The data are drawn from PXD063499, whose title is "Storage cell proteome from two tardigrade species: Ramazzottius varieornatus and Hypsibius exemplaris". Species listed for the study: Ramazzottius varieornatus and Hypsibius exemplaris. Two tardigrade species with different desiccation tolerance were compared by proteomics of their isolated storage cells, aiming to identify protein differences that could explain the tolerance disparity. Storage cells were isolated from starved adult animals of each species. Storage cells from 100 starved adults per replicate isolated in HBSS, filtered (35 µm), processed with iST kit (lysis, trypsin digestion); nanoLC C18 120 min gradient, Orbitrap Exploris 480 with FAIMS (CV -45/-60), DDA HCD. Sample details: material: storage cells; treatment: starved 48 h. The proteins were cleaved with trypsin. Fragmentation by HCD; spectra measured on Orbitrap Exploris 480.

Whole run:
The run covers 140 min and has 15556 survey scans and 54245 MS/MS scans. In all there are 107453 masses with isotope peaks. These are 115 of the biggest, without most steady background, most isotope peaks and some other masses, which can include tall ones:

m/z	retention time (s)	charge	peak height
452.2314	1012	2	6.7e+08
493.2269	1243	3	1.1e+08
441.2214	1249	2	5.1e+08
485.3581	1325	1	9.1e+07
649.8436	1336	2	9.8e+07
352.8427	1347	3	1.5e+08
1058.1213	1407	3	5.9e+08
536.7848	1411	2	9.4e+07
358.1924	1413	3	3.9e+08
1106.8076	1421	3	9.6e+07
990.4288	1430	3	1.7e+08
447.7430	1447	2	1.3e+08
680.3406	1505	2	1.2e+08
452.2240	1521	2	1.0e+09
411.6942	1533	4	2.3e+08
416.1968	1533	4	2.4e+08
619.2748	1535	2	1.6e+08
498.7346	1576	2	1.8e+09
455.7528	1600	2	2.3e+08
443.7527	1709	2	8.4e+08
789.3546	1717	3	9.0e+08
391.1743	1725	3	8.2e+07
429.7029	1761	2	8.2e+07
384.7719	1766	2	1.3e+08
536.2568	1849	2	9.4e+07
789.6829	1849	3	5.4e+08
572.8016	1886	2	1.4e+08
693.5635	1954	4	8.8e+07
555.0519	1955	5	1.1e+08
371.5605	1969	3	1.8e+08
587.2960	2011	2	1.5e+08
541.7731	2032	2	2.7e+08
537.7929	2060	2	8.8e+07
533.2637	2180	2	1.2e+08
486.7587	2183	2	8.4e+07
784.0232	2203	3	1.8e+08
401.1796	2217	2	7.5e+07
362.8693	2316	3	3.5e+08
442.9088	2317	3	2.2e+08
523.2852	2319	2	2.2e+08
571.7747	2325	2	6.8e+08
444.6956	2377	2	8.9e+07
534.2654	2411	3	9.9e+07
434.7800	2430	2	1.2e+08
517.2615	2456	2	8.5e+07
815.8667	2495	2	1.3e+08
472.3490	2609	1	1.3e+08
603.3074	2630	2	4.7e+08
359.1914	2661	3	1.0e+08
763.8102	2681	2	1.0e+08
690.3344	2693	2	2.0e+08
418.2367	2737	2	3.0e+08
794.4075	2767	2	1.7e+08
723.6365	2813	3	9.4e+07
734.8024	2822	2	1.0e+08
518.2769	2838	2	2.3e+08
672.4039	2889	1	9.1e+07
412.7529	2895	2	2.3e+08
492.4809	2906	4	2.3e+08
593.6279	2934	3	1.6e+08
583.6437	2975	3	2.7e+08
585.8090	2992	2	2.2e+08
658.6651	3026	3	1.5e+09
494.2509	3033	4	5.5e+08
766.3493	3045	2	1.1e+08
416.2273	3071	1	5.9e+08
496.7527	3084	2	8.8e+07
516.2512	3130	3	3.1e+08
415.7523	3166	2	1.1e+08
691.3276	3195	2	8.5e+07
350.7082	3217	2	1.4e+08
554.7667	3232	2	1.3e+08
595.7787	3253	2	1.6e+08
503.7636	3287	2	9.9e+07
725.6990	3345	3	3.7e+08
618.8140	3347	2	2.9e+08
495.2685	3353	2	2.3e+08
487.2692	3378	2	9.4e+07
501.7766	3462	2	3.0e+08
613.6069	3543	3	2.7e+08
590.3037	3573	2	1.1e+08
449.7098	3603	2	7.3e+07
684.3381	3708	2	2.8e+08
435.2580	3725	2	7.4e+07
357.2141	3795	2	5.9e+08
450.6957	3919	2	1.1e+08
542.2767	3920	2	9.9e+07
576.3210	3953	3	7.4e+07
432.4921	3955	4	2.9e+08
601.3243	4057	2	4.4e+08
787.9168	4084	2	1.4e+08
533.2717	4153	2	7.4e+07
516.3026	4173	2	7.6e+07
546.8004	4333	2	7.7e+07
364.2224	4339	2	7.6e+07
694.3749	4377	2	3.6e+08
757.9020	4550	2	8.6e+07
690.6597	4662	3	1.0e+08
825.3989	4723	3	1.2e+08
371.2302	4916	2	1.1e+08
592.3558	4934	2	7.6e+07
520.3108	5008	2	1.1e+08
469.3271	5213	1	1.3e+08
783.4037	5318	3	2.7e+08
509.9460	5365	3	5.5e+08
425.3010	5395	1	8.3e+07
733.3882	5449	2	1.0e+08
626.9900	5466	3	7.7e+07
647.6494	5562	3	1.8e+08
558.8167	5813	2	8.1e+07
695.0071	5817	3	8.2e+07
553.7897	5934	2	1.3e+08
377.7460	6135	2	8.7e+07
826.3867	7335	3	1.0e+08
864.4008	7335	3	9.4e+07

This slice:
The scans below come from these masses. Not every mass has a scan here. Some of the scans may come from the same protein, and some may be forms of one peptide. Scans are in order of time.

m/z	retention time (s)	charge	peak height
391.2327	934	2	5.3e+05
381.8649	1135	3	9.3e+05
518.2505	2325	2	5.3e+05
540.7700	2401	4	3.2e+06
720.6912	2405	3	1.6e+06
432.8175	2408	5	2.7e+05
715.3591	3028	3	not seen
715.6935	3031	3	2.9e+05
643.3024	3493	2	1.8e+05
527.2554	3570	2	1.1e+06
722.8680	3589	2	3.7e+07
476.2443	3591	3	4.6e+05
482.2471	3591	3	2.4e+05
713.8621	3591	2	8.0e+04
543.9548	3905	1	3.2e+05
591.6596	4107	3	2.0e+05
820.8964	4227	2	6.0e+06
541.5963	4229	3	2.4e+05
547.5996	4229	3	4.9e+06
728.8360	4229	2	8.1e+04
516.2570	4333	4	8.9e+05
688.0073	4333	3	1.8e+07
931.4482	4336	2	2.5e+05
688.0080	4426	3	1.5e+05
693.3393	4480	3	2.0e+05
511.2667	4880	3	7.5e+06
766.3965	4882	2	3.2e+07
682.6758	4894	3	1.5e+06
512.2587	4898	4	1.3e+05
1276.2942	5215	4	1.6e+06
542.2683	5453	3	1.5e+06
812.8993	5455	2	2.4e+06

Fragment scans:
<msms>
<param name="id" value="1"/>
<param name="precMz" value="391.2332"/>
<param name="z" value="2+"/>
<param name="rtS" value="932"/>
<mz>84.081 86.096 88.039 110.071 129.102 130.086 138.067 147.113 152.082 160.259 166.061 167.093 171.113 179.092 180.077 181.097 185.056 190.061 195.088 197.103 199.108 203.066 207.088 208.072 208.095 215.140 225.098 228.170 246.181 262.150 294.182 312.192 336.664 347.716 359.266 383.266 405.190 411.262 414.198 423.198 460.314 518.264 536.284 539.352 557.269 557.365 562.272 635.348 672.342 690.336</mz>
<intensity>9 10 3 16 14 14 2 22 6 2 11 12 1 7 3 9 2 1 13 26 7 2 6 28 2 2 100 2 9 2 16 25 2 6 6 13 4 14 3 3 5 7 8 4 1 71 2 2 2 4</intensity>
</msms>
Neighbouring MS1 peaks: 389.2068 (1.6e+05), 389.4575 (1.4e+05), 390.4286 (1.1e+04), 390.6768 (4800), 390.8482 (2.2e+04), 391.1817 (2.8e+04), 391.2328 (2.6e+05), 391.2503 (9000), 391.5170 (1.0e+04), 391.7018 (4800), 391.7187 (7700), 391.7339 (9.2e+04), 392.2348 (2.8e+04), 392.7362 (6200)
Annotated peaks: 84.081 -> imm(K-NH3) | 86.096 -> imm(L/I) | 110.071 -> imm(H) | 129.102 -> y1-H2O | 130.086 -> y1-NH3 | 147.113 -> y1 | 171.113 -> internal PT-CO | 181.097 -> internal PT-H2O | 197.103 -> a2 | 199.108 -> internal PT | 207.088 -> b2-H2O | 215.140 -> internal TL | 225.098 -> b2 | 228.170 -> y2-H2O | 246.181 -> y2 | 294.182 -> internal PTL-H2O | 312.192 -> internal PTL | 347.716 -> y6^2 | 359.266 -> y3 | 405.190 -> b4-H2O | 411.262 -> internal PTLV | 423.198 -> b4 | 460.314 -> y4 | 536.284 -> b5 | 539.352 -> y5-H2O | 557.365 -> y5 | 635.348 -> b6
Peptide candidates:
  SHPTLVK - very strong
Protein: Vitellogenin (RvY_01318-1, A0A1D1UN12)

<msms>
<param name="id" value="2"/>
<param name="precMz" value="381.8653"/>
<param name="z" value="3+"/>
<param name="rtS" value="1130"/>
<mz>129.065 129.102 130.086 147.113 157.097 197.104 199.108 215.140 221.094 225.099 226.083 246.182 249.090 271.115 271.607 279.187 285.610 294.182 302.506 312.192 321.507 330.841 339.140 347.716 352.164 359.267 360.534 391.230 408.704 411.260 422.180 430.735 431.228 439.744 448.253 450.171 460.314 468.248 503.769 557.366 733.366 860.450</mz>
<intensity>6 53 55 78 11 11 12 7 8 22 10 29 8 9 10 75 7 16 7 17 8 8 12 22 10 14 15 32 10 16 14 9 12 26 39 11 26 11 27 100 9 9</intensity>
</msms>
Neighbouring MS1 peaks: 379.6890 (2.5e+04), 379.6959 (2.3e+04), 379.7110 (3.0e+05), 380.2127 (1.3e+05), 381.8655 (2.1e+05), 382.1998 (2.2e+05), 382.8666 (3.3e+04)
Relative to scan 1, the neutral mass is about 362.12 Da heavier. The peaks in common include that scan's y1, y2, y3, y4, y5 and y6^2.
Annotated peaks: 129.102 -> y1-H2O | 130.086 -> y1-NH3 | 147.113 -> y1 | 197.104 -> internal SH-CO | 199.108 -> internal PT | 215.140 -> internal TL | 221.094 -> a2 | 225.099 -> internal SH | 246.182 -> y2 | 249.090 -> b2 | 279.187 -> y5^2 | 294.182 -> internal PTL-H2O | 312.192 -> internal PTL | 339.140 -> internal NSH | 347.716 -> y6^2 | 359.267 -> y3 | 360.534 -> p-CH4SO^3 | 391.230 -> y7^2 | 411.260 -> internal PTLV | 439.744 -> y8-NH3^2 | 448.253 -> y8^2 | 450.171 -> b4 | 460.314 -> y4 | 557.366 -> y5
Peptide candidates:
  M(ox)TNSHPTLVK - very strong
Protein: Vitellogenin (RvY_01318-1, A0A1D1UN12)

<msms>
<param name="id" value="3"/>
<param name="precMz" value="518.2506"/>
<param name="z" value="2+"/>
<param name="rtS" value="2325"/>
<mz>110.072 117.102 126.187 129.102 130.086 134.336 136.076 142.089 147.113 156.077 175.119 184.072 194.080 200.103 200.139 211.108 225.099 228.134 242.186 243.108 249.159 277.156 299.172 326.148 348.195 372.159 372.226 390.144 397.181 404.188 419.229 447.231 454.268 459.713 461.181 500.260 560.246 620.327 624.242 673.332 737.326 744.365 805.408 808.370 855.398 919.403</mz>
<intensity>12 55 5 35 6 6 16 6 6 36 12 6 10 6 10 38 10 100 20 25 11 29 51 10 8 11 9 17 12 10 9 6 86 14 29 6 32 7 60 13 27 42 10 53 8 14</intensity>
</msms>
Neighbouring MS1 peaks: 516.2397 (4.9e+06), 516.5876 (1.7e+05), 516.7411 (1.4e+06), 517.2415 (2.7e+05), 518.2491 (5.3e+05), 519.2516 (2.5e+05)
Annotated peaks: 110.072 -> imm(H) | 136.076 -> imm(Y) | 156.077 -> y1 | 200.103 -> internal QA | 200.139 -> a2 | 211.108 -> b2-NH3 | 225.099 -> y2-H2O | 228.134 -> b2 | 243.108 -> y2 | 249.159 -> internal IY-CO | 277.156 -> internal IY | 299.172 -> b3 | 326.148 -> y3-CH4SO | 348.195 -> internal AIY | 390.144 -> y3 | 397.181 -> y4-CH4SO | 419.229 -> internal AIYA | 459.713 -> y8-H2O^2 | 461.181 -> y4 | 560.246 -> y5-CH4SO | 624.242 -> y5 | 673.332 -> y6-CH4SO | 737.326 -> y6 | 744.365 -> y7-CH4SO | 808.370 -> y7 | 919.403 -> y8-NH3
Peptide candidates:
  VQAIYAM(ox)SH - very strong
Protein: Vitellogenin (RvY_01318-1, A0A1D1UN12)

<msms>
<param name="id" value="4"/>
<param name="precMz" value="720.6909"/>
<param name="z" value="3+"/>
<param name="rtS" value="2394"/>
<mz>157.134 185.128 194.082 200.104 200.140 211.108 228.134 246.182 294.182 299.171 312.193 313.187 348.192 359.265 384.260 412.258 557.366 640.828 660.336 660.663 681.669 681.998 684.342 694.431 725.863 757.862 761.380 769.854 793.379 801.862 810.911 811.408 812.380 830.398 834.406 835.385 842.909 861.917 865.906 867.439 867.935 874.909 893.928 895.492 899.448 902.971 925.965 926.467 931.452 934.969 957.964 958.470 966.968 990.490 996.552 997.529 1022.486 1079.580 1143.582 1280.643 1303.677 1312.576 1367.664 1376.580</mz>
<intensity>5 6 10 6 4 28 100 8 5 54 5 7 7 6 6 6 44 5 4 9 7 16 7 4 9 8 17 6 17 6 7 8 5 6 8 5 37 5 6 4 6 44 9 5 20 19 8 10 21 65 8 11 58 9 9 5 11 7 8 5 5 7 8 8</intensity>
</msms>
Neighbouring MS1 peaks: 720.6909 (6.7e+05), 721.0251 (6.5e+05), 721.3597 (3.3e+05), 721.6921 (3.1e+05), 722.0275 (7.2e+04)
Against scan 2, the neutral mass is about 1016.48 Da heavier. Recurring here: that scan's y2, y3 and y5.
Annotated peaks: 157.134 -> internal AI-CO | 185.128 -> internal AI | 200.104 -> internal QA | 200.140 -> a2 | 211.108 -> b2-NH3 | 228.134 -> b2 | 246.182 -> y2 | 294.182 -> internal PTL-H2O | 299.171 -> b3 | 312.193 -> internal PTL | 313.187 -> internal QAI | 348.192 -> internal AIY | 359.265 -> y3 | 384.260 -> a4 | 412.258 -> b4 | 557.366 -> y5 | 640.828 -> y11^2 | 684.342 -> y12^2 | 694.431 -> y6 | 725.863 -> y13-CH4SO^2 | 757.862 -> y13^2 | 842.909 -> y15-CH4SO^2 | 865.906 -> y15-H2O^2 | 874.909 -> y15^2 | 895.492 -> y8 | 899.448 -> y16-CH4SO^2 | 931.452 -> y16^2 | 934.969 -> y17-CH4SO^2 | 966.968 -> y17^2 | 996.552 -> y9 | 1022.486 -> y18-NH3^2 | 1079.580 -> y10-CH4SO | 1143.582 -> y10 | 1280.643 -> y11 | 1303.677 -> y12-CH4SO | 1367.664 -> y12
Peptide candidates:
  VQAIYAM(ox)SHM(ox)TNSHPTLVK - very strong
Protein: Vitellogenin (RvY_01318-1, A0A1D1UN12)

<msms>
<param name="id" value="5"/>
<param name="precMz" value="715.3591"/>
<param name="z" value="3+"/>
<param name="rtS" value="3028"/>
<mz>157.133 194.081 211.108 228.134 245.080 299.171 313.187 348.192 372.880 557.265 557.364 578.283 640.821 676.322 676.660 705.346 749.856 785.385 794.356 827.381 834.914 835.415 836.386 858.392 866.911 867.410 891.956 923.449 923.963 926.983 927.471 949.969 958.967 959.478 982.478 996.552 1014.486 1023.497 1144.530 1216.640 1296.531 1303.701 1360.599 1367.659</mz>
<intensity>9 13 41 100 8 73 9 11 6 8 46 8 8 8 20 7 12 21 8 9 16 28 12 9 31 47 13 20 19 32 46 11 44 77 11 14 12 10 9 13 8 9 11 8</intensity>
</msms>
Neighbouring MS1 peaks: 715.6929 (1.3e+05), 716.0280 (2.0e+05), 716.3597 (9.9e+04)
Relative to scan 4, the neutral mass is about 16.00 Da lighter. The peaks in common include that scan's b2, b3, y5, y9, y11^2 and y12. Moved by the same mass, divided by the ion's charge: that scan's y13^2 to 749.856, y15^2 to 866.911, y16^2 to 923.449, y17^2 to 958.967.
Annotated peaks: 211.108 -> b2-NH3 | 228.134 -> b2 | 299.171 -> b3 | 313.187 -> internal QAI | 348.192 -> internal AIY | 557.364 -> y5 | 640.821 -> y11^2 | 749.856 -> y13^2 | 785.385 -> y14^2 | 794.356 -> b14^2 | 834.914 -> y15-CH4SO^2 | 835.415 -> y15-CH4SO^2 iso1 | 858.392 -> y15-NH3^2 | 866.911 -> y15^2 | 867.410 -> y15^2 iso1 | 923.449 -> y16^2 | 949.969 -> y17-H2O^2 | 958.967 -> y17^2 | 996.552 -> y9 | 1014.486 -> y18-NH3^2 | 1216.640 -> y11-CH4SO | 1367.659 -> y12
Peptide candidates:
  VQAIYAMSHM(ox)TNSHPTLVK - strong
Protein: Vitellogenin (RvY_01318-1, A0A1D1UN12)

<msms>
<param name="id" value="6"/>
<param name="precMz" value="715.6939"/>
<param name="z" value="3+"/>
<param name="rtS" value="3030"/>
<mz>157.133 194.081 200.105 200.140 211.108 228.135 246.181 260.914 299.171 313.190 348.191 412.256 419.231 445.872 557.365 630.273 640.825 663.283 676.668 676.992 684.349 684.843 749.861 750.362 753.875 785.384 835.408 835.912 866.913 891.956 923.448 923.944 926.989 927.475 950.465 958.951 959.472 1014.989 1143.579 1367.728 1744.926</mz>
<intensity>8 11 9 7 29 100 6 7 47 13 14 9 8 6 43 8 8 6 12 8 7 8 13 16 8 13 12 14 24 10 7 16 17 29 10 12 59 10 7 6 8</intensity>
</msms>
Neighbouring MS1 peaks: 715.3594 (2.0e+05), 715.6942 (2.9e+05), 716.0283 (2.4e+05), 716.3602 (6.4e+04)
Annotated peaks: 200.105 -> internal QA | 200.140 -> a2 | 211.108 -> b2-NH3 | 228.135 -> b2 | 246.181 -> y2 | 299.171 -> b3 | 313.190 -> internal QAI | 348.191 -> internal AIY | 412.256 -> b4 | 419.231 -> internal AIYA | 557.365 -> y5 | 640.825 -> y11^2 | 684.349 -> y12^2 | 749.861 -> y13^2 | 750.362 -> y13^2 iso1 | 785.384 -> y14^2 | 866.913 -> y15^2 | 923.448 -> y16^2 | 923.944 -> y16^2 iso1 | 950.465 -> y17-NH3^2 | 1143.579 -> y10
Peptide candidates:
  VQAIYAMSHM(ox)TNSHPTLVK selected as M+1 - very strong
Protein: Vitellogenin (RvY_01318-1, A0A1D1UN12)

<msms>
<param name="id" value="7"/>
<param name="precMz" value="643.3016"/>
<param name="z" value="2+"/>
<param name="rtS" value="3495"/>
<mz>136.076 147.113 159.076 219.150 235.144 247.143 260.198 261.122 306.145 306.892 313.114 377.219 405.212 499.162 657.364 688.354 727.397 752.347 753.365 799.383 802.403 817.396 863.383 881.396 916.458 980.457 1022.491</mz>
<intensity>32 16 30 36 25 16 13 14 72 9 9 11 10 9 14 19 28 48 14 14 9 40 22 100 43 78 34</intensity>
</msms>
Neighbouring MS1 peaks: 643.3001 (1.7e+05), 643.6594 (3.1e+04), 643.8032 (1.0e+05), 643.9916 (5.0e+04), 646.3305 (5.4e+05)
Annotated peaks: 147.113 -> y1 | 159.076 -> b2 | 219.150 -> internal FV-CO | 247.143 -> internal FV | 260.198 -> y2 | 306.145 -> b3 | 377.219 -> a4 | 405.212 -> b4 | 688.354 -> y6-CH4SO | 752.347 -> y6 | 817.396 -> y7-CH4SO | 863.383 -> y7-H2O | 881.396 -> y7 | 916.458 -> y8-CH4SO | 980.457 -> y8
Peptide candidates:
  TGFVETM(ox)DELK - very strong
Protein: Vitellogenin (RvY_01318-1, A0A1D1UN12)

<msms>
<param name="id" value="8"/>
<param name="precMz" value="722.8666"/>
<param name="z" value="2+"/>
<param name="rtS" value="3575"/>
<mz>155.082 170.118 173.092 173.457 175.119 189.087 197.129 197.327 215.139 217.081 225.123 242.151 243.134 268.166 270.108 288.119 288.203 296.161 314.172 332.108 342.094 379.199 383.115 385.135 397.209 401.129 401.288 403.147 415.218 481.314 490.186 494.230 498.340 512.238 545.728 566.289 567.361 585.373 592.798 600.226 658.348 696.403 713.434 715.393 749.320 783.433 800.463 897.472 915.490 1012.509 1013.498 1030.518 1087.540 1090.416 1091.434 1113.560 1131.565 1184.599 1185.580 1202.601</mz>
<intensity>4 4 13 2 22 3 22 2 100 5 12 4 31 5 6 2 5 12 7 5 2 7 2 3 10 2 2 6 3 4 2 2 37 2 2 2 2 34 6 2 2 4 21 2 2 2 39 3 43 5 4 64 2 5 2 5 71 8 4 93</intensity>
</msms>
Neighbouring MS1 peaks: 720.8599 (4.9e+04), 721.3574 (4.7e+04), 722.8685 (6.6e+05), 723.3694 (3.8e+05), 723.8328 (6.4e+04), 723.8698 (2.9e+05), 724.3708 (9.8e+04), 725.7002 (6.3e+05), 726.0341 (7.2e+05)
Annotated peaks: 155.082 -> internal AT-H2O | 173.092 -> internal AT | 175.119 -> y1 | 189.087 -> internal TD-CO | 215.139 -> a2 | 217.081 -> internal TD | 225.123 -> b2-H2O | 243.134 -> b2 | 270.108 -> internal ATD-H2O | 288.119 -> internal ATD | 288.203 -> y2 | 296.161 -> b3-H2O | 314.172 -> b3 | 332.108 -> internal TDD | 397.209 -> b4-H2O | 401.288 -> y3 | 403.147 -> internal ATDD | 415.218 -> b4 | 481.314 -> y4-NH3 | 498.340 -> y4 | 512.238 -> b5-H2O | 566.289 -> y10^2 | 567.361 -> y5-H2O | 585.373 -> y5 | 592.798 -> y11-H2O^2 | 658.348 -> y12^2 | 696.403 -> y6-NH3 | 713.434 -> y6 | 783.433 -> y7-NH3 | 800.463 -> y7 | 897.472 -> y8-H2O | 915.490 -> y8 | 1012.509 -> y9-H2O | 1013.498 -> y9-NH3 | 1030.518 -> y9 | 1113.560 -> y10-H2O | 1131.565 -> y10 | 1184.599 -> y11-H2O | 1185.580 -> y11-NH3 | 1202.601 -> y11
Peptide candidates:
  EIATDDSQSPLIR - very strong
Protein: Vitellogenin (RvY_01318-1, A0A1D1UN12)

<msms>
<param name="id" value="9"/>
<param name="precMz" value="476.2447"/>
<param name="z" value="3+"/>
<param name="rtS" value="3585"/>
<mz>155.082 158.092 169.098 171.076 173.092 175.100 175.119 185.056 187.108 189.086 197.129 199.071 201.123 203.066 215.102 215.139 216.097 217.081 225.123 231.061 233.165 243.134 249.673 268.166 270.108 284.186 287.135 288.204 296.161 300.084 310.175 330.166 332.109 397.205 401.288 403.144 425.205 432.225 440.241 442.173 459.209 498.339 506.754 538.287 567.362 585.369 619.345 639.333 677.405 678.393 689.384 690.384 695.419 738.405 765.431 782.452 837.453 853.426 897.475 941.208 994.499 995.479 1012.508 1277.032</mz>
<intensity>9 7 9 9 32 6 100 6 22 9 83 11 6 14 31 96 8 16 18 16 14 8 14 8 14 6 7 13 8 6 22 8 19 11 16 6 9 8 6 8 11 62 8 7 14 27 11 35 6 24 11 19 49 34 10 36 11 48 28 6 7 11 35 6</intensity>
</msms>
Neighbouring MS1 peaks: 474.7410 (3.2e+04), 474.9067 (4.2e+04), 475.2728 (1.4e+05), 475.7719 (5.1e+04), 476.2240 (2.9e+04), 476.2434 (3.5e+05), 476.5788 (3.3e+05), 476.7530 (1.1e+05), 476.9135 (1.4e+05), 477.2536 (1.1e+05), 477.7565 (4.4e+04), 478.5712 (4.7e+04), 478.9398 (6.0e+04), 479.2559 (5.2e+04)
Compared with scan 8, the neutral mass is about 18.01 Da lighter. Shared peaks include that scan's b2, y1, y2, y3 and y4. Moved by the same mass: scan 8's y5 to 567.362, y6 to 695.419, y7 to 782.452, y8 to 897.475, y9 to 1012.508.
Annotated peaks: 155.082 -> internal AT-H2O | 158.092 -> y1-NH3 | 173.092 -> internal AT | 175.119 -> y1 | 185.056 -> internal DS-H2O | 189.086 -> internal TD-CO | 199.071 -> internal TD-H2O | 203.066 -> internal DS | 215.139 -> a2 | 216.097 -> internal SQ | 217.081 -> internal TD | 225.123 -> b2-H2O | 231.061 -> internal DD | 243.134 -> b2 | 249.673 -> y4^2 | 284.186 -> y5^2 | 288.204 -> y2 | 296.161 -> b3-H2O | 332.109 -> internal TDD | 397.205 -> b4-H2O | 401.288 -> y3 | 403.144 -> internal ATDD | 440.241 -> y8-H2O^2 | 498.339 -> y4 | 506.754 -> y9^2 | 567.362 -> y5 | 677.405 -> y6-H2O | 678.393 -> y6-NH3 | 695.419 -> y6 | 765.431 -> y7-NH3 | 782.452 -> y7 | 897.475 -> y8 | 994.499 -> y9-H2O | 995.479 -> y9-NH3 | 1012.508 -> y9
Peptide candidates:
  EIATDDSQS(-h2o)PLIR - strong
Protein: Vitellogenin (RvY_01318-1, A0A1D1UN12)

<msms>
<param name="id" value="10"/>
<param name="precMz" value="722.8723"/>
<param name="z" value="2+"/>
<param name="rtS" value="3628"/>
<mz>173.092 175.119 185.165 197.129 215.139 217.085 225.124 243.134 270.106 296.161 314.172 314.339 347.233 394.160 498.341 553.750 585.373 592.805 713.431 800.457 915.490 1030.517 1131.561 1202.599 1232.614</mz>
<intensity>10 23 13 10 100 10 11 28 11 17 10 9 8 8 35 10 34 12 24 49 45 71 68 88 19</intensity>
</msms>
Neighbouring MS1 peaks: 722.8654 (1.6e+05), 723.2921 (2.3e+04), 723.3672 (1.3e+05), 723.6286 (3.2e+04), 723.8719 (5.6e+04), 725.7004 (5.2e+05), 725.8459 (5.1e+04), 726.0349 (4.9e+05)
Same precursor as scan 8. The peaks in common include that scan's y4, y5, y6, y7, y8, y9, y10 and y11.
Annotated peaks: 173.092 -> internal AT | 175.119 -> y1 | 215.139 -> a2 | 225.124 -> b2-H2O | 243.134 -> b2 | 296.161 -> b3-H2O | 314.172 -> b3 | 498.341 -> y4 | 585.373 -> y5 | 592.805 -> y11-H2O^2 | 713.431 -> y6 | 800.457 -> y7 | 915.490 -> y8 | 1030.517 -> y9 | 1131.561 -> y10 | 1202.599 -> y11
Peptide candidates:
  EIATDDSQSPLIR - strong
Protein: Vitellogenin (RvY_01318-1, A0A1D1UN12)

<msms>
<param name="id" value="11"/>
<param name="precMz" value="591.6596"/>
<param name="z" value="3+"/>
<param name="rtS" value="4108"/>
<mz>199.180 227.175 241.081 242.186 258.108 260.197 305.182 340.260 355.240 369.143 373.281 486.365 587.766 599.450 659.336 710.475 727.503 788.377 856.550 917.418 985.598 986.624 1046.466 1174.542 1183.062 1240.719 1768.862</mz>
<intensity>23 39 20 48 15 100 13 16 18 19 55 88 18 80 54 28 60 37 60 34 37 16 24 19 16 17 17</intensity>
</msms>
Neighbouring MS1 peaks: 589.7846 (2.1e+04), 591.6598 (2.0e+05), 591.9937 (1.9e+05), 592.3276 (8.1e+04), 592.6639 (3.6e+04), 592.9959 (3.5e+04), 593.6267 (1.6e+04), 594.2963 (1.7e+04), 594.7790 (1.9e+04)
Annotated peaks: 199.180 -> internal IL-CO | 227.175 -> internal IL | 242.186 -> b2 | 258.108 -> internal EQ | 260.197 -> y2 | 340.260 -> internal ILI | 373.281 -> y3 | 486.365 -> y4 | 587.766 -> b10^2 | 599.450 -> y5 | 659.336 -> b6 | 710.475 -> y6-NH3 | 727.503 -> y6 | 788.377 -> b7 | 856.550 -> y7 | 917.418 -> b8 | 985.598 -> y8 | 1046.466 -> b9
Peptide candidates:
  LKSSQDEEEQILILK - very strong
Protein: Vitellogenin (RvY_01318-1, A0A1D1UN12)

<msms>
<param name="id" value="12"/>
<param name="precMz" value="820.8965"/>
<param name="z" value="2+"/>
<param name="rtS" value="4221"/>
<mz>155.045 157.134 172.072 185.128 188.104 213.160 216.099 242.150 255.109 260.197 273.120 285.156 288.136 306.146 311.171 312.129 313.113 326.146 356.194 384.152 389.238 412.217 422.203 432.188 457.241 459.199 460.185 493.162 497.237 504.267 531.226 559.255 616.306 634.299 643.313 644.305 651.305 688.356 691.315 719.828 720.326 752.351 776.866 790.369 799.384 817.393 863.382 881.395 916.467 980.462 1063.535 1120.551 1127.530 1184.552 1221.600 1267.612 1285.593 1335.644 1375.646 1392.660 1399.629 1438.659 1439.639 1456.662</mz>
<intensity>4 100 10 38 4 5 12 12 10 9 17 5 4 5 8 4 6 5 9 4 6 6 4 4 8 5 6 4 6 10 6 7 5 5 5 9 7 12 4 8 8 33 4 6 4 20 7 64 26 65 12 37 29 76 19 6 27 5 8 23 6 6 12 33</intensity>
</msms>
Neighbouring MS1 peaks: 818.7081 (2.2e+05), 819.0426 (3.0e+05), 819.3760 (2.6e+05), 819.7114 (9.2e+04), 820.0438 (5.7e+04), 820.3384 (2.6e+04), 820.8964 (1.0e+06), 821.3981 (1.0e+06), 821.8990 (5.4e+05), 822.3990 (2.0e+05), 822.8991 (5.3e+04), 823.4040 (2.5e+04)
Compared with scan 7, the neutral mass is about 355.19 Da heavier. The peaks in common include that scan's y2, y6, y7 and y8.
Annotated peaks: 157.134 -> a2 | 172.072 -> internal GN | 185.128 -> b2 | 188.104 -> internal NT-CO | 216.099 -> internal NT | 242.150 -> b3 | 255.109 -> internal GNT-H2O | 260.197 -> y2 | 273.120 -> internal GNT | 285.156 -> internal IGN | 288.136 -> internal TGF-H2O | 306.146 -> internal TGF | 356.194 -> b4 | 389.238 -> y3 | 457.241 -> b5 | 493.162 -> internal ETM(ox)D | 497.237 -> b6-NH3 | 504.267 -> y4 | 634.299 -> y11-H2O^2 | 644.305 -> b7-NH3 | 651.305 -> y5 | 688.356 -> y6-CH4SO | 691.315 -> y12-H2O^2 | 719.828 -> y13-H2O^2 | 720.326 -> y13-NH3^2 | 752.351 -> y6 | 776.866 -> y14-NH3^2 | 817.393 -> y7-CH4SO | 863.382 -> y7-H2O | 881.395 -> y7 | 916.467 -> y8-CH4SO | 980.462 -> y8 | 1063.535 -> y9-CH4SO | 1120.551 -> y10-CH4SO | 1127.530 -> y9 | 1184.552 -> y10 | 1221.600 -> y11-CH4SO | 1285.593 -> y11 | 1335.644 -> y12-CH4SO | 1392.660 -> y13-CH4SO | 1438.659 -> y13-H2O | 1439.639 -> y13-NH3 | 1456.662 -> y13
Peptide candidates:
  AIGNTGFVETM(ox)DELK - very strong
Protein: Vitellogenin (RvY_01318-1, A0A1D1UN12)

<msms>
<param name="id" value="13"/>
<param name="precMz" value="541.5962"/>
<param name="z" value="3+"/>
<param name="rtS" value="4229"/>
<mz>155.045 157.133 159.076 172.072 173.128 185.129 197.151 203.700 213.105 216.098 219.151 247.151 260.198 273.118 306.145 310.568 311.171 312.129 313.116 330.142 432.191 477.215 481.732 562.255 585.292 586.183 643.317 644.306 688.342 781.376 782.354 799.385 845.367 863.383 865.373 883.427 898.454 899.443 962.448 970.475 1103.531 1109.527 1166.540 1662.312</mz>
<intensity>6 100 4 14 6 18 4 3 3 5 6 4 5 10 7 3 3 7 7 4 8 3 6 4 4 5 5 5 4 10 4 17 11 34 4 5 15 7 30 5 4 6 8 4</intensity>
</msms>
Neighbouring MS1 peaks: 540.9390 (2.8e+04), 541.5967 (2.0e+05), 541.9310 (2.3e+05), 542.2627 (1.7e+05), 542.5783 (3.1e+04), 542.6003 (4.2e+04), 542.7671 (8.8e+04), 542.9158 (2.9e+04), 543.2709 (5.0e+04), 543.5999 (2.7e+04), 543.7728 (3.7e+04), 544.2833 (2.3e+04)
Annotated peaks: 157.133 -> a2 | 159.076 -> internal TG | 172.072 -> internal GN | 185.129 -> b2 | 216.098 -> internal NT | 260.198 -> y2 | 273.118 -> internal GNT | 306.145 -> internal TGF | 330.142 -> internal GNTG | 432.191 -> y7^2 | 481.732 -> y8^2 | 643.317 -> b7-H2O | 644.306 -> b7-NH3 | 799.385 -> y7-CH4SO | 845.367 -> y7-H2O | 863.383 -> y7 | 898.454 -> y8-CH4SO | 962.448 -> y8 | 1109.527 -> y9 | 1166.540 -> y10
Peptide candidates:
  AIGNTGFVET(-h2o)M(ox)DELK - very weak
  AIGNTGFVE(-h2o)TM(ox)DELK - very weak
  AIGNTGFVETM(ox)DE(-h2o)LK - very weak
  AIGNTGFVETM(ox)D(-h2o)ELK - very weak
The site of the modification is ambiguous.
Protein: Vitellogenin (RvY_01318-1, A0A1D1UN12), if the peptide is right

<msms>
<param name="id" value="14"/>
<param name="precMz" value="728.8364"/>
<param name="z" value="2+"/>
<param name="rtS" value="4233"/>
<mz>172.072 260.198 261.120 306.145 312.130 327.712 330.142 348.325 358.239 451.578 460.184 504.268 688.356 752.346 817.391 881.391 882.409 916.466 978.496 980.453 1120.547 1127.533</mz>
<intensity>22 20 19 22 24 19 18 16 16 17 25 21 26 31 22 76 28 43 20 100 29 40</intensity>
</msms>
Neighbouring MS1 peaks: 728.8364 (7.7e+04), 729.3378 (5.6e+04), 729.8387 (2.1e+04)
Compared with scan 7, the neutral mass is about 171.07 Da heavier. The peaks in common include scan 7's y2, y6, y7 and y8. Moved by the same mass: scan 7's b2 to 330.142 (b4 here).
Annotated peaks: 172.072 -> b2 | 260.198 -> y2 | 306.145 -> internal TGF | 312.130 -> b4-H2O | 330.142 -> b4 | 460.184 -> b5-NH3 | 504.268 -> y4 | 688.356 -> y6-CH4SO | 752.346 -> y6 | 817.391 -> y7-CH4SO | 881.391 -> y7 | 916.466 -> y8-CH4SO | 980.453 -> y8 | 1127.533 -> y9
Peptide candidates:
  GNTGFVETM(ox)DELK - very strong
Protein: Vitellogenin (RvY_01318-1, A0A1D1UN12)

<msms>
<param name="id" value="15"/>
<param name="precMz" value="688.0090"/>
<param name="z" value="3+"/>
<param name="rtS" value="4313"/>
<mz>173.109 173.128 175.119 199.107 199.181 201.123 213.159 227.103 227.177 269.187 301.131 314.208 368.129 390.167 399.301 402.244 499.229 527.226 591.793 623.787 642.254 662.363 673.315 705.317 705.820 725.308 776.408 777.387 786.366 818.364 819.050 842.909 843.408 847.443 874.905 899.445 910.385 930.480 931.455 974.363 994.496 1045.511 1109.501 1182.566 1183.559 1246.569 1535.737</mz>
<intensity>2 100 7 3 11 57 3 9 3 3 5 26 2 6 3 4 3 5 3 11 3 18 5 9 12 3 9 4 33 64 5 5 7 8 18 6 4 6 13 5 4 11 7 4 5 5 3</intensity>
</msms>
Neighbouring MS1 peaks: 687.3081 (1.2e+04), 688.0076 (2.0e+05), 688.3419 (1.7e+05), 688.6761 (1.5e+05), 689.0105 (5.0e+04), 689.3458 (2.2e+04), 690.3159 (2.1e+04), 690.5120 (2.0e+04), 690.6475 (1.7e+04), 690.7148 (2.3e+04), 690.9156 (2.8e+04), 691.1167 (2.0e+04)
Annotated peaks: 173.128 -> a2 | 175.119 -> y1 | 199.107 -> internal PE-CO | 199.181 -> internal LL-CO | 201.123 -> b2 | 213.159 -> internal VL | 227.103 -> internal PE | 227.177 -> internal LL | 301.131 -> internal YH | 314.208 -> b3 | 390.167 -> internal PEY | 402.244 -> y3 | 527.226 -> internal PEYH | 623.787 -> y10^2 | 642.254 -> internal PEYHD | 662.363 -> y5 | 673.315 -> y11-CH4SO^2 | 705.317 -> y11^2 | 705.820 -> y11^2 iso1 | 776.408 -> y6 | 786.366 -> y13-CH4SO^2 | 818.364 -> y13^2 | 842.909 -> y14-CH4SO^2 | 843.408 -> y14-CH4SO^2 iso1 | 847.443 -> y7 | 874.905 -> y14^2 | 899.445 -> y15-CH4SO^2 | 930.480 -> y8-CH4SO | 931.455 -> y15^2 | 1045.511 -> y9-CH4SO | 1109.501 -> y9 | 1182.566 -> y10-CH4SO | 1183.559 -> y10-CH4SO iso1 | 1246.569 -> y10
Peptide candidates:
  TVLLPEYHDM(ox)ANPYQVR - very strong
Protein: Vitellogenin (RvY_01318-1, A0A1D1UN12)

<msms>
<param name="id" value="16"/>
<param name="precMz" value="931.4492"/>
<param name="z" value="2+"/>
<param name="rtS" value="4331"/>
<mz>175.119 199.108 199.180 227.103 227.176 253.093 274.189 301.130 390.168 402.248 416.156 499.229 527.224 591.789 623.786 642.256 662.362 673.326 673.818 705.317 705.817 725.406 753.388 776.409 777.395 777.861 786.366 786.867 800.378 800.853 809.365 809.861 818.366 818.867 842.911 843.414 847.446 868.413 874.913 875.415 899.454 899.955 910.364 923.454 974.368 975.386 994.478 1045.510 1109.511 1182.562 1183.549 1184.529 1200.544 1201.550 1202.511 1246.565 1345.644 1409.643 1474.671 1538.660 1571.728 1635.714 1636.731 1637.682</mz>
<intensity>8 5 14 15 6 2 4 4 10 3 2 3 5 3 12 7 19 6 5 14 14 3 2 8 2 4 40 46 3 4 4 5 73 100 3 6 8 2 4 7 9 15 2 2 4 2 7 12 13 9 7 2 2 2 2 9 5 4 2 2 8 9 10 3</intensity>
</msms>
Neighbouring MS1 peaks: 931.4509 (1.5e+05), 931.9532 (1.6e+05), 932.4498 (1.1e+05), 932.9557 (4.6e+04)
Relative to scan 15, the neutral mass is about 200.12 Da lighter. Shared peaks include scan 15's y6, y7, y9, y10, y10^2, y11^2, y13^2 and y14^2.
Annotated peaks: 175.119 -> y1 | 199.180 -> a2 | 227.176 -> b2 | 274.189 -> y2 | 390.168 -> internal PEY | 402.248 -> y3 | 416.156 -> internal YHD | 499.229 -> b8-H2O^2 | 527.224 -> internal PEYH | 591.789 -> y10-CH4SO^2 | 623.786 -> y10^2 | 642.256 -> internal PEYHD | 662.362 -> y5 | 705.317 -> y11^2 | 705.817 -> y11^2 iso1 | 753.388 -> b6 | 776.409 -> y6 | 786.366 -> y13-CH4SO^2 | 786.867 -> y13-CH4SO^2 iso1 | 809.365 -> y13-H2O^2 | 809.861 -> y13-NH3^2 | 818.366 -> y13^2 | 818.867 -> y13^2 iso1 | 842.911 -> y14-CH4SO^2 | 843.414 -> y14-CH4SO^2 iso1 | 847.446 -> y7 | 868.413 -> b7 | 874.913 -> y14^2 | 875.415 -> y14^2 iso1 | 899.454 -> p-CH4SO^2 | 899.955 -> p-CH4SO^2 iso1 | 994.478 -> y8 | 1045.510 -> y9-CH4SO | 1109.511 -> y9 | 1182.562 -> y10-CH4SO | 1200.544 -> b10 | 1201.550 -> b10 iso1 | 1246.565 -> y10 | 1409.643 -> y11 | 1474.671 -> y12-CH4SO | 1538.660 -> y12 | 1571.728 -> y13-CH4SO | 1635.714 -> y13
Peptide candidates:
  LLPEYHDM(ox)ANPYQVR - very strong
Protein: Vitellogenin (RvY_01318-1, A0A1D1UN12)

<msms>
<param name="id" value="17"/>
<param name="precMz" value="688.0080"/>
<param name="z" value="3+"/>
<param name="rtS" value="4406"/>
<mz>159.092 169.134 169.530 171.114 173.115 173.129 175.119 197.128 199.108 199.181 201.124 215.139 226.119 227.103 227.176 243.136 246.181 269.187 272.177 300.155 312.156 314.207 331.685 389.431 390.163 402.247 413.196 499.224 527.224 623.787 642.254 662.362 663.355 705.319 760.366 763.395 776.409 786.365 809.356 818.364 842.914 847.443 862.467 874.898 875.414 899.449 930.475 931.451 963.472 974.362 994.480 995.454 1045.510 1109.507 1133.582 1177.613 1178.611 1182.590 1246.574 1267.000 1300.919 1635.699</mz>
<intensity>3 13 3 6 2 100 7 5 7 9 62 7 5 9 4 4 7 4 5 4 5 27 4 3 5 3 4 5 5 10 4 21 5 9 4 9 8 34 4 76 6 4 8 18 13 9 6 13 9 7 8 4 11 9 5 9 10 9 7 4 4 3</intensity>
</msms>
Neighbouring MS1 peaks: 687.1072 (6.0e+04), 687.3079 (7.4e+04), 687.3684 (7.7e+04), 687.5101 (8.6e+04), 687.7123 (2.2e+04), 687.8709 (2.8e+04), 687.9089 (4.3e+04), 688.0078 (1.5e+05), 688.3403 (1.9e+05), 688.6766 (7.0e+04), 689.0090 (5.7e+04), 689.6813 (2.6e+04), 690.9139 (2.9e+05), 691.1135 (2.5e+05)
Same precursor as scan 15, but 2 min later. The peaks in common include scan 15's y6, y7, y9, y10, y10^2, y11^2, y13^2 and y15^2.
Annotated peaks: 173.129 -> a2 | 175.119 -> y1 | 199.108 -> internal PE-CO | 199.181 -> internal LL-CO | 201.124 -> b2 | 227.103 -> internal PE | 227.176 -> internal LL | 314.207 -> b3 | 331.685 -> y5^2 | 402.247 -> y3 | 527.224 -> internal PEYH | 623.787 -> y10^2 | 642.254 -> internal PEYHD | 662.362 -> y5 | 705.319 -> y11^2 | 776.409 -> y6 | 786.365 -> y13-CH4SO^2 | 809.356 -> y13-H2O^2 | 818.364 -> y13^2 | 847.443 -> y7 | 899.449 -> y15-CH4SO^2 | 930.475 -> y8-CH4SO | 931.451 -> y15^2 | 994.480 -> y8 | 1045.510 -> y9-CH4SO | 1109.507 -> y9 | 1246.574 -> y10
Peptide candidates:
  TVLLPEYHDM(ox)ANPYQVR - very strong
Protein: Vitellogenin (RvY_01318-1, A0A1D1UN12)

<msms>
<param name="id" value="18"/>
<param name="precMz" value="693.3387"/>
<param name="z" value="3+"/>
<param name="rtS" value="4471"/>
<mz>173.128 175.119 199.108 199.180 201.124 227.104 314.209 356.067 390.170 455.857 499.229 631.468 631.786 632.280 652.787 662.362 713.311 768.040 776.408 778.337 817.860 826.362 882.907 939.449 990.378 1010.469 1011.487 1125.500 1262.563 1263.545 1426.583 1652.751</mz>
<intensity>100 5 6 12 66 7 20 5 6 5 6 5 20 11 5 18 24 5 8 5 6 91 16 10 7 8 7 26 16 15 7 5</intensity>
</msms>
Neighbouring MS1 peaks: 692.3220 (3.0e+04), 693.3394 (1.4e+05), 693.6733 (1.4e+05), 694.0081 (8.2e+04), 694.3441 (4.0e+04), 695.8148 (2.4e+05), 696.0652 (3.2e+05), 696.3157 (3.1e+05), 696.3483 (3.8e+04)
Compared with scan 15, this peptide measures about 15.99 Da heavier. The peaks in common include scan 15's b2, b3, y1, y5 and y6. Moved by the same mass, divided by the ion's charge: that scan's y9 to 1125.500, y10 to 1262.563, y10^2 to 631.786, y11^2 to 713.311, y13^2 to 826.362.
Annotated peaks: 173.128 -> a2 | 175.119 -> y1 | 199.108 -> internal PE-CO | 201.124 -> b2 | 227.104 -> internal PE | 314.209 -> b3 | 390.170 -> internal PEY | 631.786 -> y10^2 | 662.362 -> y5 | 713.311 -> y11^2 | 776.408 -> y6 | 817.860 -> y13-NH3^2 | 826.362 -> y13^2 | 882.907 -> y14^2 | 939.449 -> y15^2 | 1010.469 -> y8 | 1125.500 -> y9 | 1262.563 -> y10
Peptide candidates:
  TVLLPEYHDM(diox)ANPYQVR - strong
Protein: Vitellogenin (RvY_01318-1, A0A1D1UN12)

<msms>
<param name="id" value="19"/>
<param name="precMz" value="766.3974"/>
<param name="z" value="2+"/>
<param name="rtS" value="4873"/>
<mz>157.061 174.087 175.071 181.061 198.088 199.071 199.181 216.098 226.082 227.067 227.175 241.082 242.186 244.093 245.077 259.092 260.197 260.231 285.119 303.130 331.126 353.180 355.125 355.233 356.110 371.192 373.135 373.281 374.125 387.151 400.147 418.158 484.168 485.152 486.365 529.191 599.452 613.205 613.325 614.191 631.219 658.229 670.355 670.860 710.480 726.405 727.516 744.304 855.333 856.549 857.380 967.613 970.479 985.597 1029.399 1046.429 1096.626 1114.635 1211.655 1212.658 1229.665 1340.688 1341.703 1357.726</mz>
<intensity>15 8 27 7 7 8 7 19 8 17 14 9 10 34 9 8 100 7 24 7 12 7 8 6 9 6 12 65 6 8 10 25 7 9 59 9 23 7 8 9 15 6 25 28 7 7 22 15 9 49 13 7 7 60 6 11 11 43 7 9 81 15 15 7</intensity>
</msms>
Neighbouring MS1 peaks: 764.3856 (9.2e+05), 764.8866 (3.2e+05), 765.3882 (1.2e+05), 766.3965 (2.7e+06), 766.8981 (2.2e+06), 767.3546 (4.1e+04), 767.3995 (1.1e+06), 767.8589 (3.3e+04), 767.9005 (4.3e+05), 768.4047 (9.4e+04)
Relative to scan 11, this peptide measures about 241.18 Da lighter. The peaks in common include scan 11's y2, y3, y4, y5, y6, y7 and y8. Moved by the same mass: that scan's b6 to 418.158 (b4 here).
Annotated peaks: 157.061 -> b2-H2O | 175.071 -> b2 | 198.088 -> internal SQ-H2O | 199.181 -> internal IL-CO | 216.098 -> internal SQ | 227.067 -> internal DE-H2O | 227.175 -> internal IL | 241.082 -> internal EE-H2O | 242.186 -> y2-H2O | 244.093 -> internal QD | 245.077 -> internal DE | 259.092 -> internal EE | 260.197 -> y2 | 285.119 -> b3-H2O | 303.130 -> b3 | 331.126 -> internal SQD | 353.180 -> internal EQI-H2O | 355.125 -> internal QDE-H2O | 355.233 -> internal QIL | 371.192 -> internal EQI | 373.135 -> internal QDE | 373.281 -> y3 | 387.151 -> internal EEQ | 400.147 -> b4-H2O | 418.158 -> b4 | 486.365 -> y4 | 529.191 -> b5-H2O | 599.452 -> y5 | 658.229 -> b6-H2O | 670.355 -> y11-H2O^2 | 670.860 -> y11-NH3^2 | 710.480 -> y6-NH3 | 727.516 -> y6 | 856.549 -> y7 | 985.597 -> y8 | 1029.399 -> b9-NH3 | 1046.429 -> b9 | 1096.626 -> y9-H2O | 1114.635 -> y9 | 1211.655 -> y10-H2O | 1212.658 -> y10-H2O iso1 | 1229.665 -> y10 | 1340.688 -> y11-NH3 | 1341.703 -> y11-NH3 iso1 | 1357.726 -> y11
Peptide candidates:
  SSQDEEEQILILK - very strong
Protein: Vitellogenin (RvY_01318-1, A0A1D1UN12)

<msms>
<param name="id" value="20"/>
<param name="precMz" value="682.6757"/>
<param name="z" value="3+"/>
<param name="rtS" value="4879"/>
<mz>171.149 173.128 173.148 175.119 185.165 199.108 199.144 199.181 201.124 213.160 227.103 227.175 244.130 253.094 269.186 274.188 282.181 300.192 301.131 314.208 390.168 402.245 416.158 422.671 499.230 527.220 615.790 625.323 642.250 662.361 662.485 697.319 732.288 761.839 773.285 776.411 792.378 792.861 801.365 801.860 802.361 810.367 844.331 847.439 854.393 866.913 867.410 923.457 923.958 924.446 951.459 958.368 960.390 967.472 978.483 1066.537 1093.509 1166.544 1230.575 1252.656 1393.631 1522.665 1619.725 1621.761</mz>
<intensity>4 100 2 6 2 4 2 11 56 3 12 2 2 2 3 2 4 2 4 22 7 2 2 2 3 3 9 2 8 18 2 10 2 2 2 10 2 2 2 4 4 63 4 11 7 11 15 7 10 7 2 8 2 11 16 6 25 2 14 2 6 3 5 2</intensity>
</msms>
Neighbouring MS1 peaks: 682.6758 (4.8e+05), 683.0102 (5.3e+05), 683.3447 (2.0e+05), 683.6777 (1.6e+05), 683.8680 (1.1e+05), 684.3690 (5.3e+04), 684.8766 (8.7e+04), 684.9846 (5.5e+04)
Compared with scan 17, the neutral mass is about 16.00 Da lighter. Recurring here: that scan's b2, b3, y1, y3, y5, y6 and y7. Moved by the same mass, divided by the ion's charge: that scan's y8 to 978.483, y9 to 1093.509, y10 to 1230.575, y10^2 to 615.790, y11^2 to 697.319.
Annotated peaks: 173.128 -> a2 | 175.119 -> y1 | 185.165 -> internal VL-CO | 199.108 -> internal PE-CO | 199.181 -> internal LL-CO | 201.124 -> b2 | 213.160 -> internal VL | 227.103 -> internal PE | 227.175 -> internal LL | 253.094 -> internal HD | 274.188 -> y2 | 301.131 -> internal YH | 314.208 -> b3 | 390.168 -> internal PEY | 402.245 -> y3 | 416.158 -> internal YHD | 615.790 -> y10^2 | 642.250 -> internal PEYHD | 662.361 -> y5 | 697.319 -> y11^2 | 761.839 -> y12^2 | 776.411 -> y6 | 801.365 -> y13-H2O^2 | 801.860 -> y13-NH3^2 | 802.361 -> y13-NH3^2 iso1 | 810.367 -> y13^2 | 847.439 -> y7 | 866.913 -> y14^2 | 867.410 -> y14^2 iso1 | 923.457 -> y15^2 | 923.958 -> y15^2 iso1 | 978.483 -> y8 | 1093.509 -> y9 | 1230.575 -> y10 | 1393.631 -> y11 | 1522.665 -> y12 | 1619.725 -> y13
Peptide candidates:
  TVLLPEYHDMANPYQVR - very strong
Protein: Vitellogenin (RvY_01318-1, A0A1D1UN12)

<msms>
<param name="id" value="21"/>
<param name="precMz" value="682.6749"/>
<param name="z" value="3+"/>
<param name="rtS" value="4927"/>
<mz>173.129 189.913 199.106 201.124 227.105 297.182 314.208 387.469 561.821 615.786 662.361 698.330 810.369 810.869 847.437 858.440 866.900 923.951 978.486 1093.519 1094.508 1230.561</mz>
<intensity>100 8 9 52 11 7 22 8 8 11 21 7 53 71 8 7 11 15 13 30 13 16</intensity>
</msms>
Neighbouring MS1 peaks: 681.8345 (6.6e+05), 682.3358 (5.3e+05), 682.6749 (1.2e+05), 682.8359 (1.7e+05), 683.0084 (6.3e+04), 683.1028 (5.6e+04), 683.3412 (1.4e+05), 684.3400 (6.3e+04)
The same precursor as scan 20. Shared peaks include scan 20's y5, y7, y8, y9, y10, y10^2, y13^2 and y14^2.
Annotated peaks: 173.129 -> a2 | 199.106 -> internal PE-CO | 201.124 -> b2 | 227.105 -> internal PE | 314.208 -> b3 | 615.786 -> y10^2 | 662.361 -> y5 | 810.369 -> y13^2 | 810.869 -> y13^2 iso1 | 847.437 -> y7 | 866.900 -> y14^2 | 978.486 -> y8 | 1093.519 -> y9 | 1230.561 -> y10
Peptide candidates:
  TVLLPEYHDMANPYQVR - very strong
Protein: Vitellogenin (RvY_01318-1, A0A1D1UN12)

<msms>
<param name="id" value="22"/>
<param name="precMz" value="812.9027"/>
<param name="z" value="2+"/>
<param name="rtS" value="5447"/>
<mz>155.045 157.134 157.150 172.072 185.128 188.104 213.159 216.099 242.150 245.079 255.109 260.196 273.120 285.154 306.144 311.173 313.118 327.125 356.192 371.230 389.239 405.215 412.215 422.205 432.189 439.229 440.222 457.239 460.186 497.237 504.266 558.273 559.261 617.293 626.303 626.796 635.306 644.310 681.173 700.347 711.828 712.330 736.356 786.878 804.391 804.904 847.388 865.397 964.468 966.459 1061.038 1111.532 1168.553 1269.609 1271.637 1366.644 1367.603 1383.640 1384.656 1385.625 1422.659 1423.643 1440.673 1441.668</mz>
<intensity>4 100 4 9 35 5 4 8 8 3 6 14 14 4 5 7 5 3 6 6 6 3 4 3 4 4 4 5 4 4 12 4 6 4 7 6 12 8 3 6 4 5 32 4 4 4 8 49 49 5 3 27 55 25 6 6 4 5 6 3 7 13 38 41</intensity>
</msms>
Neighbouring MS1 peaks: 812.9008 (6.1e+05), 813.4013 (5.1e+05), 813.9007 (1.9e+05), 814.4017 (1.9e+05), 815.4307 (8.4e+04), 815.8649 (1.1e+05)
Compared with scan 12, this peptide measures about 15.99 Da lighter. Shared peaks include that scan's b2, b3, b4, b5, y2, y3 and y4. Shifted by that mass: scan 12's y5 to 635.306, y6 to 736.356, y7 to 865.397, y8 to 964.468, y9 to 1111.532.
Annotated peaks: 157.134 -> a2 | 172.072 -> internal GN | 185.128 -> b2 | 188.104 -> internal NT-CO | 216.099 -> internal NT | 242.150 -> b3 | 245.079 -> internal DE | 255.109 -> internal GNT-H2O | 260.196 -> y2 | 273.120 -> internal GNT | 285.154 -> internal IGN | 306.144 -> internal TGF | 356.192 -> b4 | 371.230 -> y3-H2O | 389.239 -> y3 | 405.215 -> internal TGFV | 439.229 -> b5-H2O | 457.239 -> b5 | 497.237 -> b6-NH3 | 504.266 -> y4 | 617.293 -> y5-H2O | 626.303 -> y11-H2O^2 | 626.796 -> y11-NH3^2 | 635.306 -> y5 | 644.310 -> b7-NH3 | 711.828 -> y13-H2O^2 | 712.330 -> y13-NH3^2 | 736.356 -> y6 | 804.391 -> p-NH3^2 | 847.388 -> y7-H2O | 865.397 -> y7 | 964.468 -> y8 | 1111.532 -> y9 | 1168.553 -> y10 | 1269.609 -> y11 | 1383.640 -> y12 | 1384.656 -> y12 iso1 | 1422.659 -> y13-H2O | 1423.643 -> y13-NH3 | 1440.673 -> y13 | 1441.668 -> y13 iso1
Peptide candidates:
  AIGNTGFVETMDELK - strong
Protein: Vitellogenin (RvY_01318-1, A0A1D1UN12)

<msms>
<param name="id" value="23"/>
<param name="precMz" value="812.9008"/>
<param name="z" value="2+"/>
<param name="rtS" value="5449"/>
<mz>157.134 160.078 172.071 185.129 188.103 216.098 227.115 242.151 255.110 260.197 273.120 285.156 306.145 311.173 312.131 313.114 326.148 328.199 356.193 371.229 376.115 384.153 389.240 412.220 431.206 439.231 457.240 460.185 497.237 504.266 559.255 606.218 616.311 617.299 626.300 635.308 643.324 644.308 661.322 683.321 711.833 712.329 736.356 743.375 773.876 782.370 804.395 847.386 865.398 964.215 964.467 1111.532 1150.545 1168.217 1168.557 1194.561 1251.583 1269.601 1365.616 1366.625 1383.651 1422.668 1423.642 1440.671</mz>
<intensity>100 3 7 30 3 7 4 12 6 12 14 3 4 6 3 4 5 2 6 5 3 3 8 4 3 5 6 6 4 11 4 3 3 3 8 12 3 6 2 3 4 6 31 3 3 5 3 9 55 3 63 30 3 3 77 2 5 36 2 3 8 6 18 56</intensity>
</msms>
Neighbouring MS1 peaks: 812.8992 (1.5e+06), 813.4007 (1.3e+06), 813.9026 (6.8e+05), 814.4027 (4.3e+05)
The same precursor as scan 22 and at about the same time. Shared peaks include that scan's y6, y7, y8, y9, y10, y11, y12 and y13.
Annotated peaks: 157.134 -> a2 | 172.071 -> internal GN | 185.129 -> b2 | 188.103 -> internal NT-CO | 216.098 -> internal NT | 242.151 -> b3 | 255.110 -> internal GNT-H2O | 260.197 -> y2 | 273.120 -> internal GNT | 285.156 -> internal IGN | 306.145 -> internal TGF | 328.199 -> a4 | 356.193 -> b4 | 371.229 -> y3-H2O | 376.115 -> internal MDE | 389.240 -> y3 | 439.231 -> b5-H2O | 457.240 -> b5 | 497.237 -> b6-NH3 | 504.266 -> y4 | 617.299 -> y5-H2O | 626.300 -> y11-H2O^2 | 635.308 -> y5 | 643.324 -> b7-H2O | 644.308 -> b7-NH3 | 683.321 -> y12-H2O^2 | 711.833 -> y13-H2O^2 | 712.329 -> y13-NH3^2 | 736.356 -> y6 | 743.375 -> b8-NH3 | 847.386 -> y7-H2O | 865.398 -> y7 | 964.467 -> y8 | 1111.532 -> y9 | 1150.545 -> y10-H2O | 1168.557 -> y10 | 1251.583 -> y11-H2O | 1269.601 -> y11 | 1366.625 -> y12-NH3 | 1383.651 -> y12 | 1422.668 -> y13-H2O | 1423.642 -> y13-NH3 | 1440.671 -> y13
Peptide candidates:
  AIGNTGFVETMDELK - very strong
Protein: Vitellogenin (RvY_01318-1, A0A1D1UN12)

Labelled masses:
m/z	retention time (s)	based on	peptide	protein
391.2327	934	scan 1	SHPTLVK	Vitellogenin (A0A1D1UN12)
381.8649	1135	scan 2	M(ox)TNSHPTLVK	Vitellogenin (A0A1D1UN12)
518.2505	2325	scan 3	VQAIYAM(ox)SH	Vitellogenin (A0A1D1UN12)
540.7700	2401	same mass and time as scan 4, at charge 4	VQAIYAM(ox)SHM(ox)TNSHPTLVK	Vitellogenin (A0A1D1UN12)
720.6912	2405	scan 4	VQAIYAM(ox)SHM(ox)TNSHPTLVK	Vitellogenin (A0A1D1UN12)
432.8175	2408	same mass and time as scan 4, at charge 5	VQAIYAM(ox)SHM(ox)TNSHPTLVK	Vitellogenin (A0A1D1UN12)
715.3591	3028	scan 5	VQAIYAMSHM(ox)TNSHPTLVK	Vitellogenin (A0A1D1UN12)
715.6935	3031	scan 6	VQAIYAMSHM(ox)TNSHPTLVK selected as M+1	Vitellogenin (A0A1D1UN12)
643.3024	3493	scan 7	TGFVETM(ox)DELK	Vitellogenin (A0A1D1UN12)
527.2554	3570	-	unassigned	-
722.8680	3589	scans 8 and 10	EIATDDSQSPLIR	Vitellogenin (A0A1D1UN12)
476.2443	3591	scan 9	EIATDDSQS(-h2o)PLIR	Vitellogenin (A0A1D1UN12)
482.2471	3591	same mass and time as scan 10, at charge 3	EIATDDSQSPLIR	Vitellogenin (A0A1D1UN12)
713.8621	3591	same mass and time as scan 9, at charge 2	EIATDDSQS(-h2o)PLIR	Vitellogenin (A0A1D1UN12)
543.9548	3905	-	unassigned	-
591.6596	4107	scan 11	LKSSQDEEEQILILK	Vitellogenin (A0A1D1UN12)
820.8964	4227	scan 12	AIGNTGFVETM(ox)DELK	Vitellogenin (A0A1D1UN12)
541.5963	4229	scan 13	AIGNTGFVET(-h2o)M(ox)DELK (only a guess)	Vitellogenin (A0A1D1UN12), if the peptide is right
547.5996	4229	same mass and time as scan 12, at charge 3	AIGNTGFVETM(ox)DELK	Vitellogenin (A0A1D1UN12)
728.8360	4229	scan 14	GNTGFVETM(ox)DELK	Vitellogenin (A0A1D1UN12)
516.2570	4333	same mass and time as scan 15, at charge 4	TVLLPEYHDM(ox)ANPYQVR	Vitellogenin (A0A1D1UN12)
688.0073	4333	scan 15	TVLLPEYHDM(ox)ANPYQVR	Vitellogenin (A0A1D1UN12)
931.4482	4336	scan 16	LLPEYHDM(ox)ANPYQVR	Vitellogenin (A0A1D1UN12)
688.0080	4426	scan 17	TVLLPEYHDM(ox)ANPYQVR	Vitellogenin (A0A1D1UN12)
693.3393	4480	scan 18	TVLLPEYHDM(diox)ANPYQVR	Vitellogenin (A0A1D1UN12)
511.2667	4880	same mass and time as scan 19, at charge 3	SSQDEEEQILILK	Vitellogenin (A0A1D1UN12)
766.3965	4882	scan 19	SSQDEEEQILILK	Vitellogenin (A0A1D1UN12)
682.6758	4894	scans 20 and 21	TVLLPEYHDMANPYQVR	Vitellogenin (A0A1D1UN12)
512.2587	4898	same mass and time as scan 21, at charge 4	TVLLPEYHDMANPYQVR	Vitellogenin (A0A1D1UN12)
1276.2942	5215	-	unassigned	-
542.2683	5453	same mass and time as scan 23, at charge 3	AIGNTGFVETMDELK	Vitellogenin (A0A1D1UN12)
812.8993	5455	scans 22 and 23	AIGNTGFVETMDELK	Vitellogenin (A0A1D1UN12)

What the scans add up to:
- Scans 1, 2, 3, 4, 5, 6, 7, 8, 9, 10, 11, 12, 14, 15, 16, 17, 18, 19, 20, 21, 22 and 23: 12 peptides of Vitellogenin (RvY_01318-1, A0A1D1UN12). These scans cover residues 594-672 of its 1860 residues. Scan 13 may belong here too.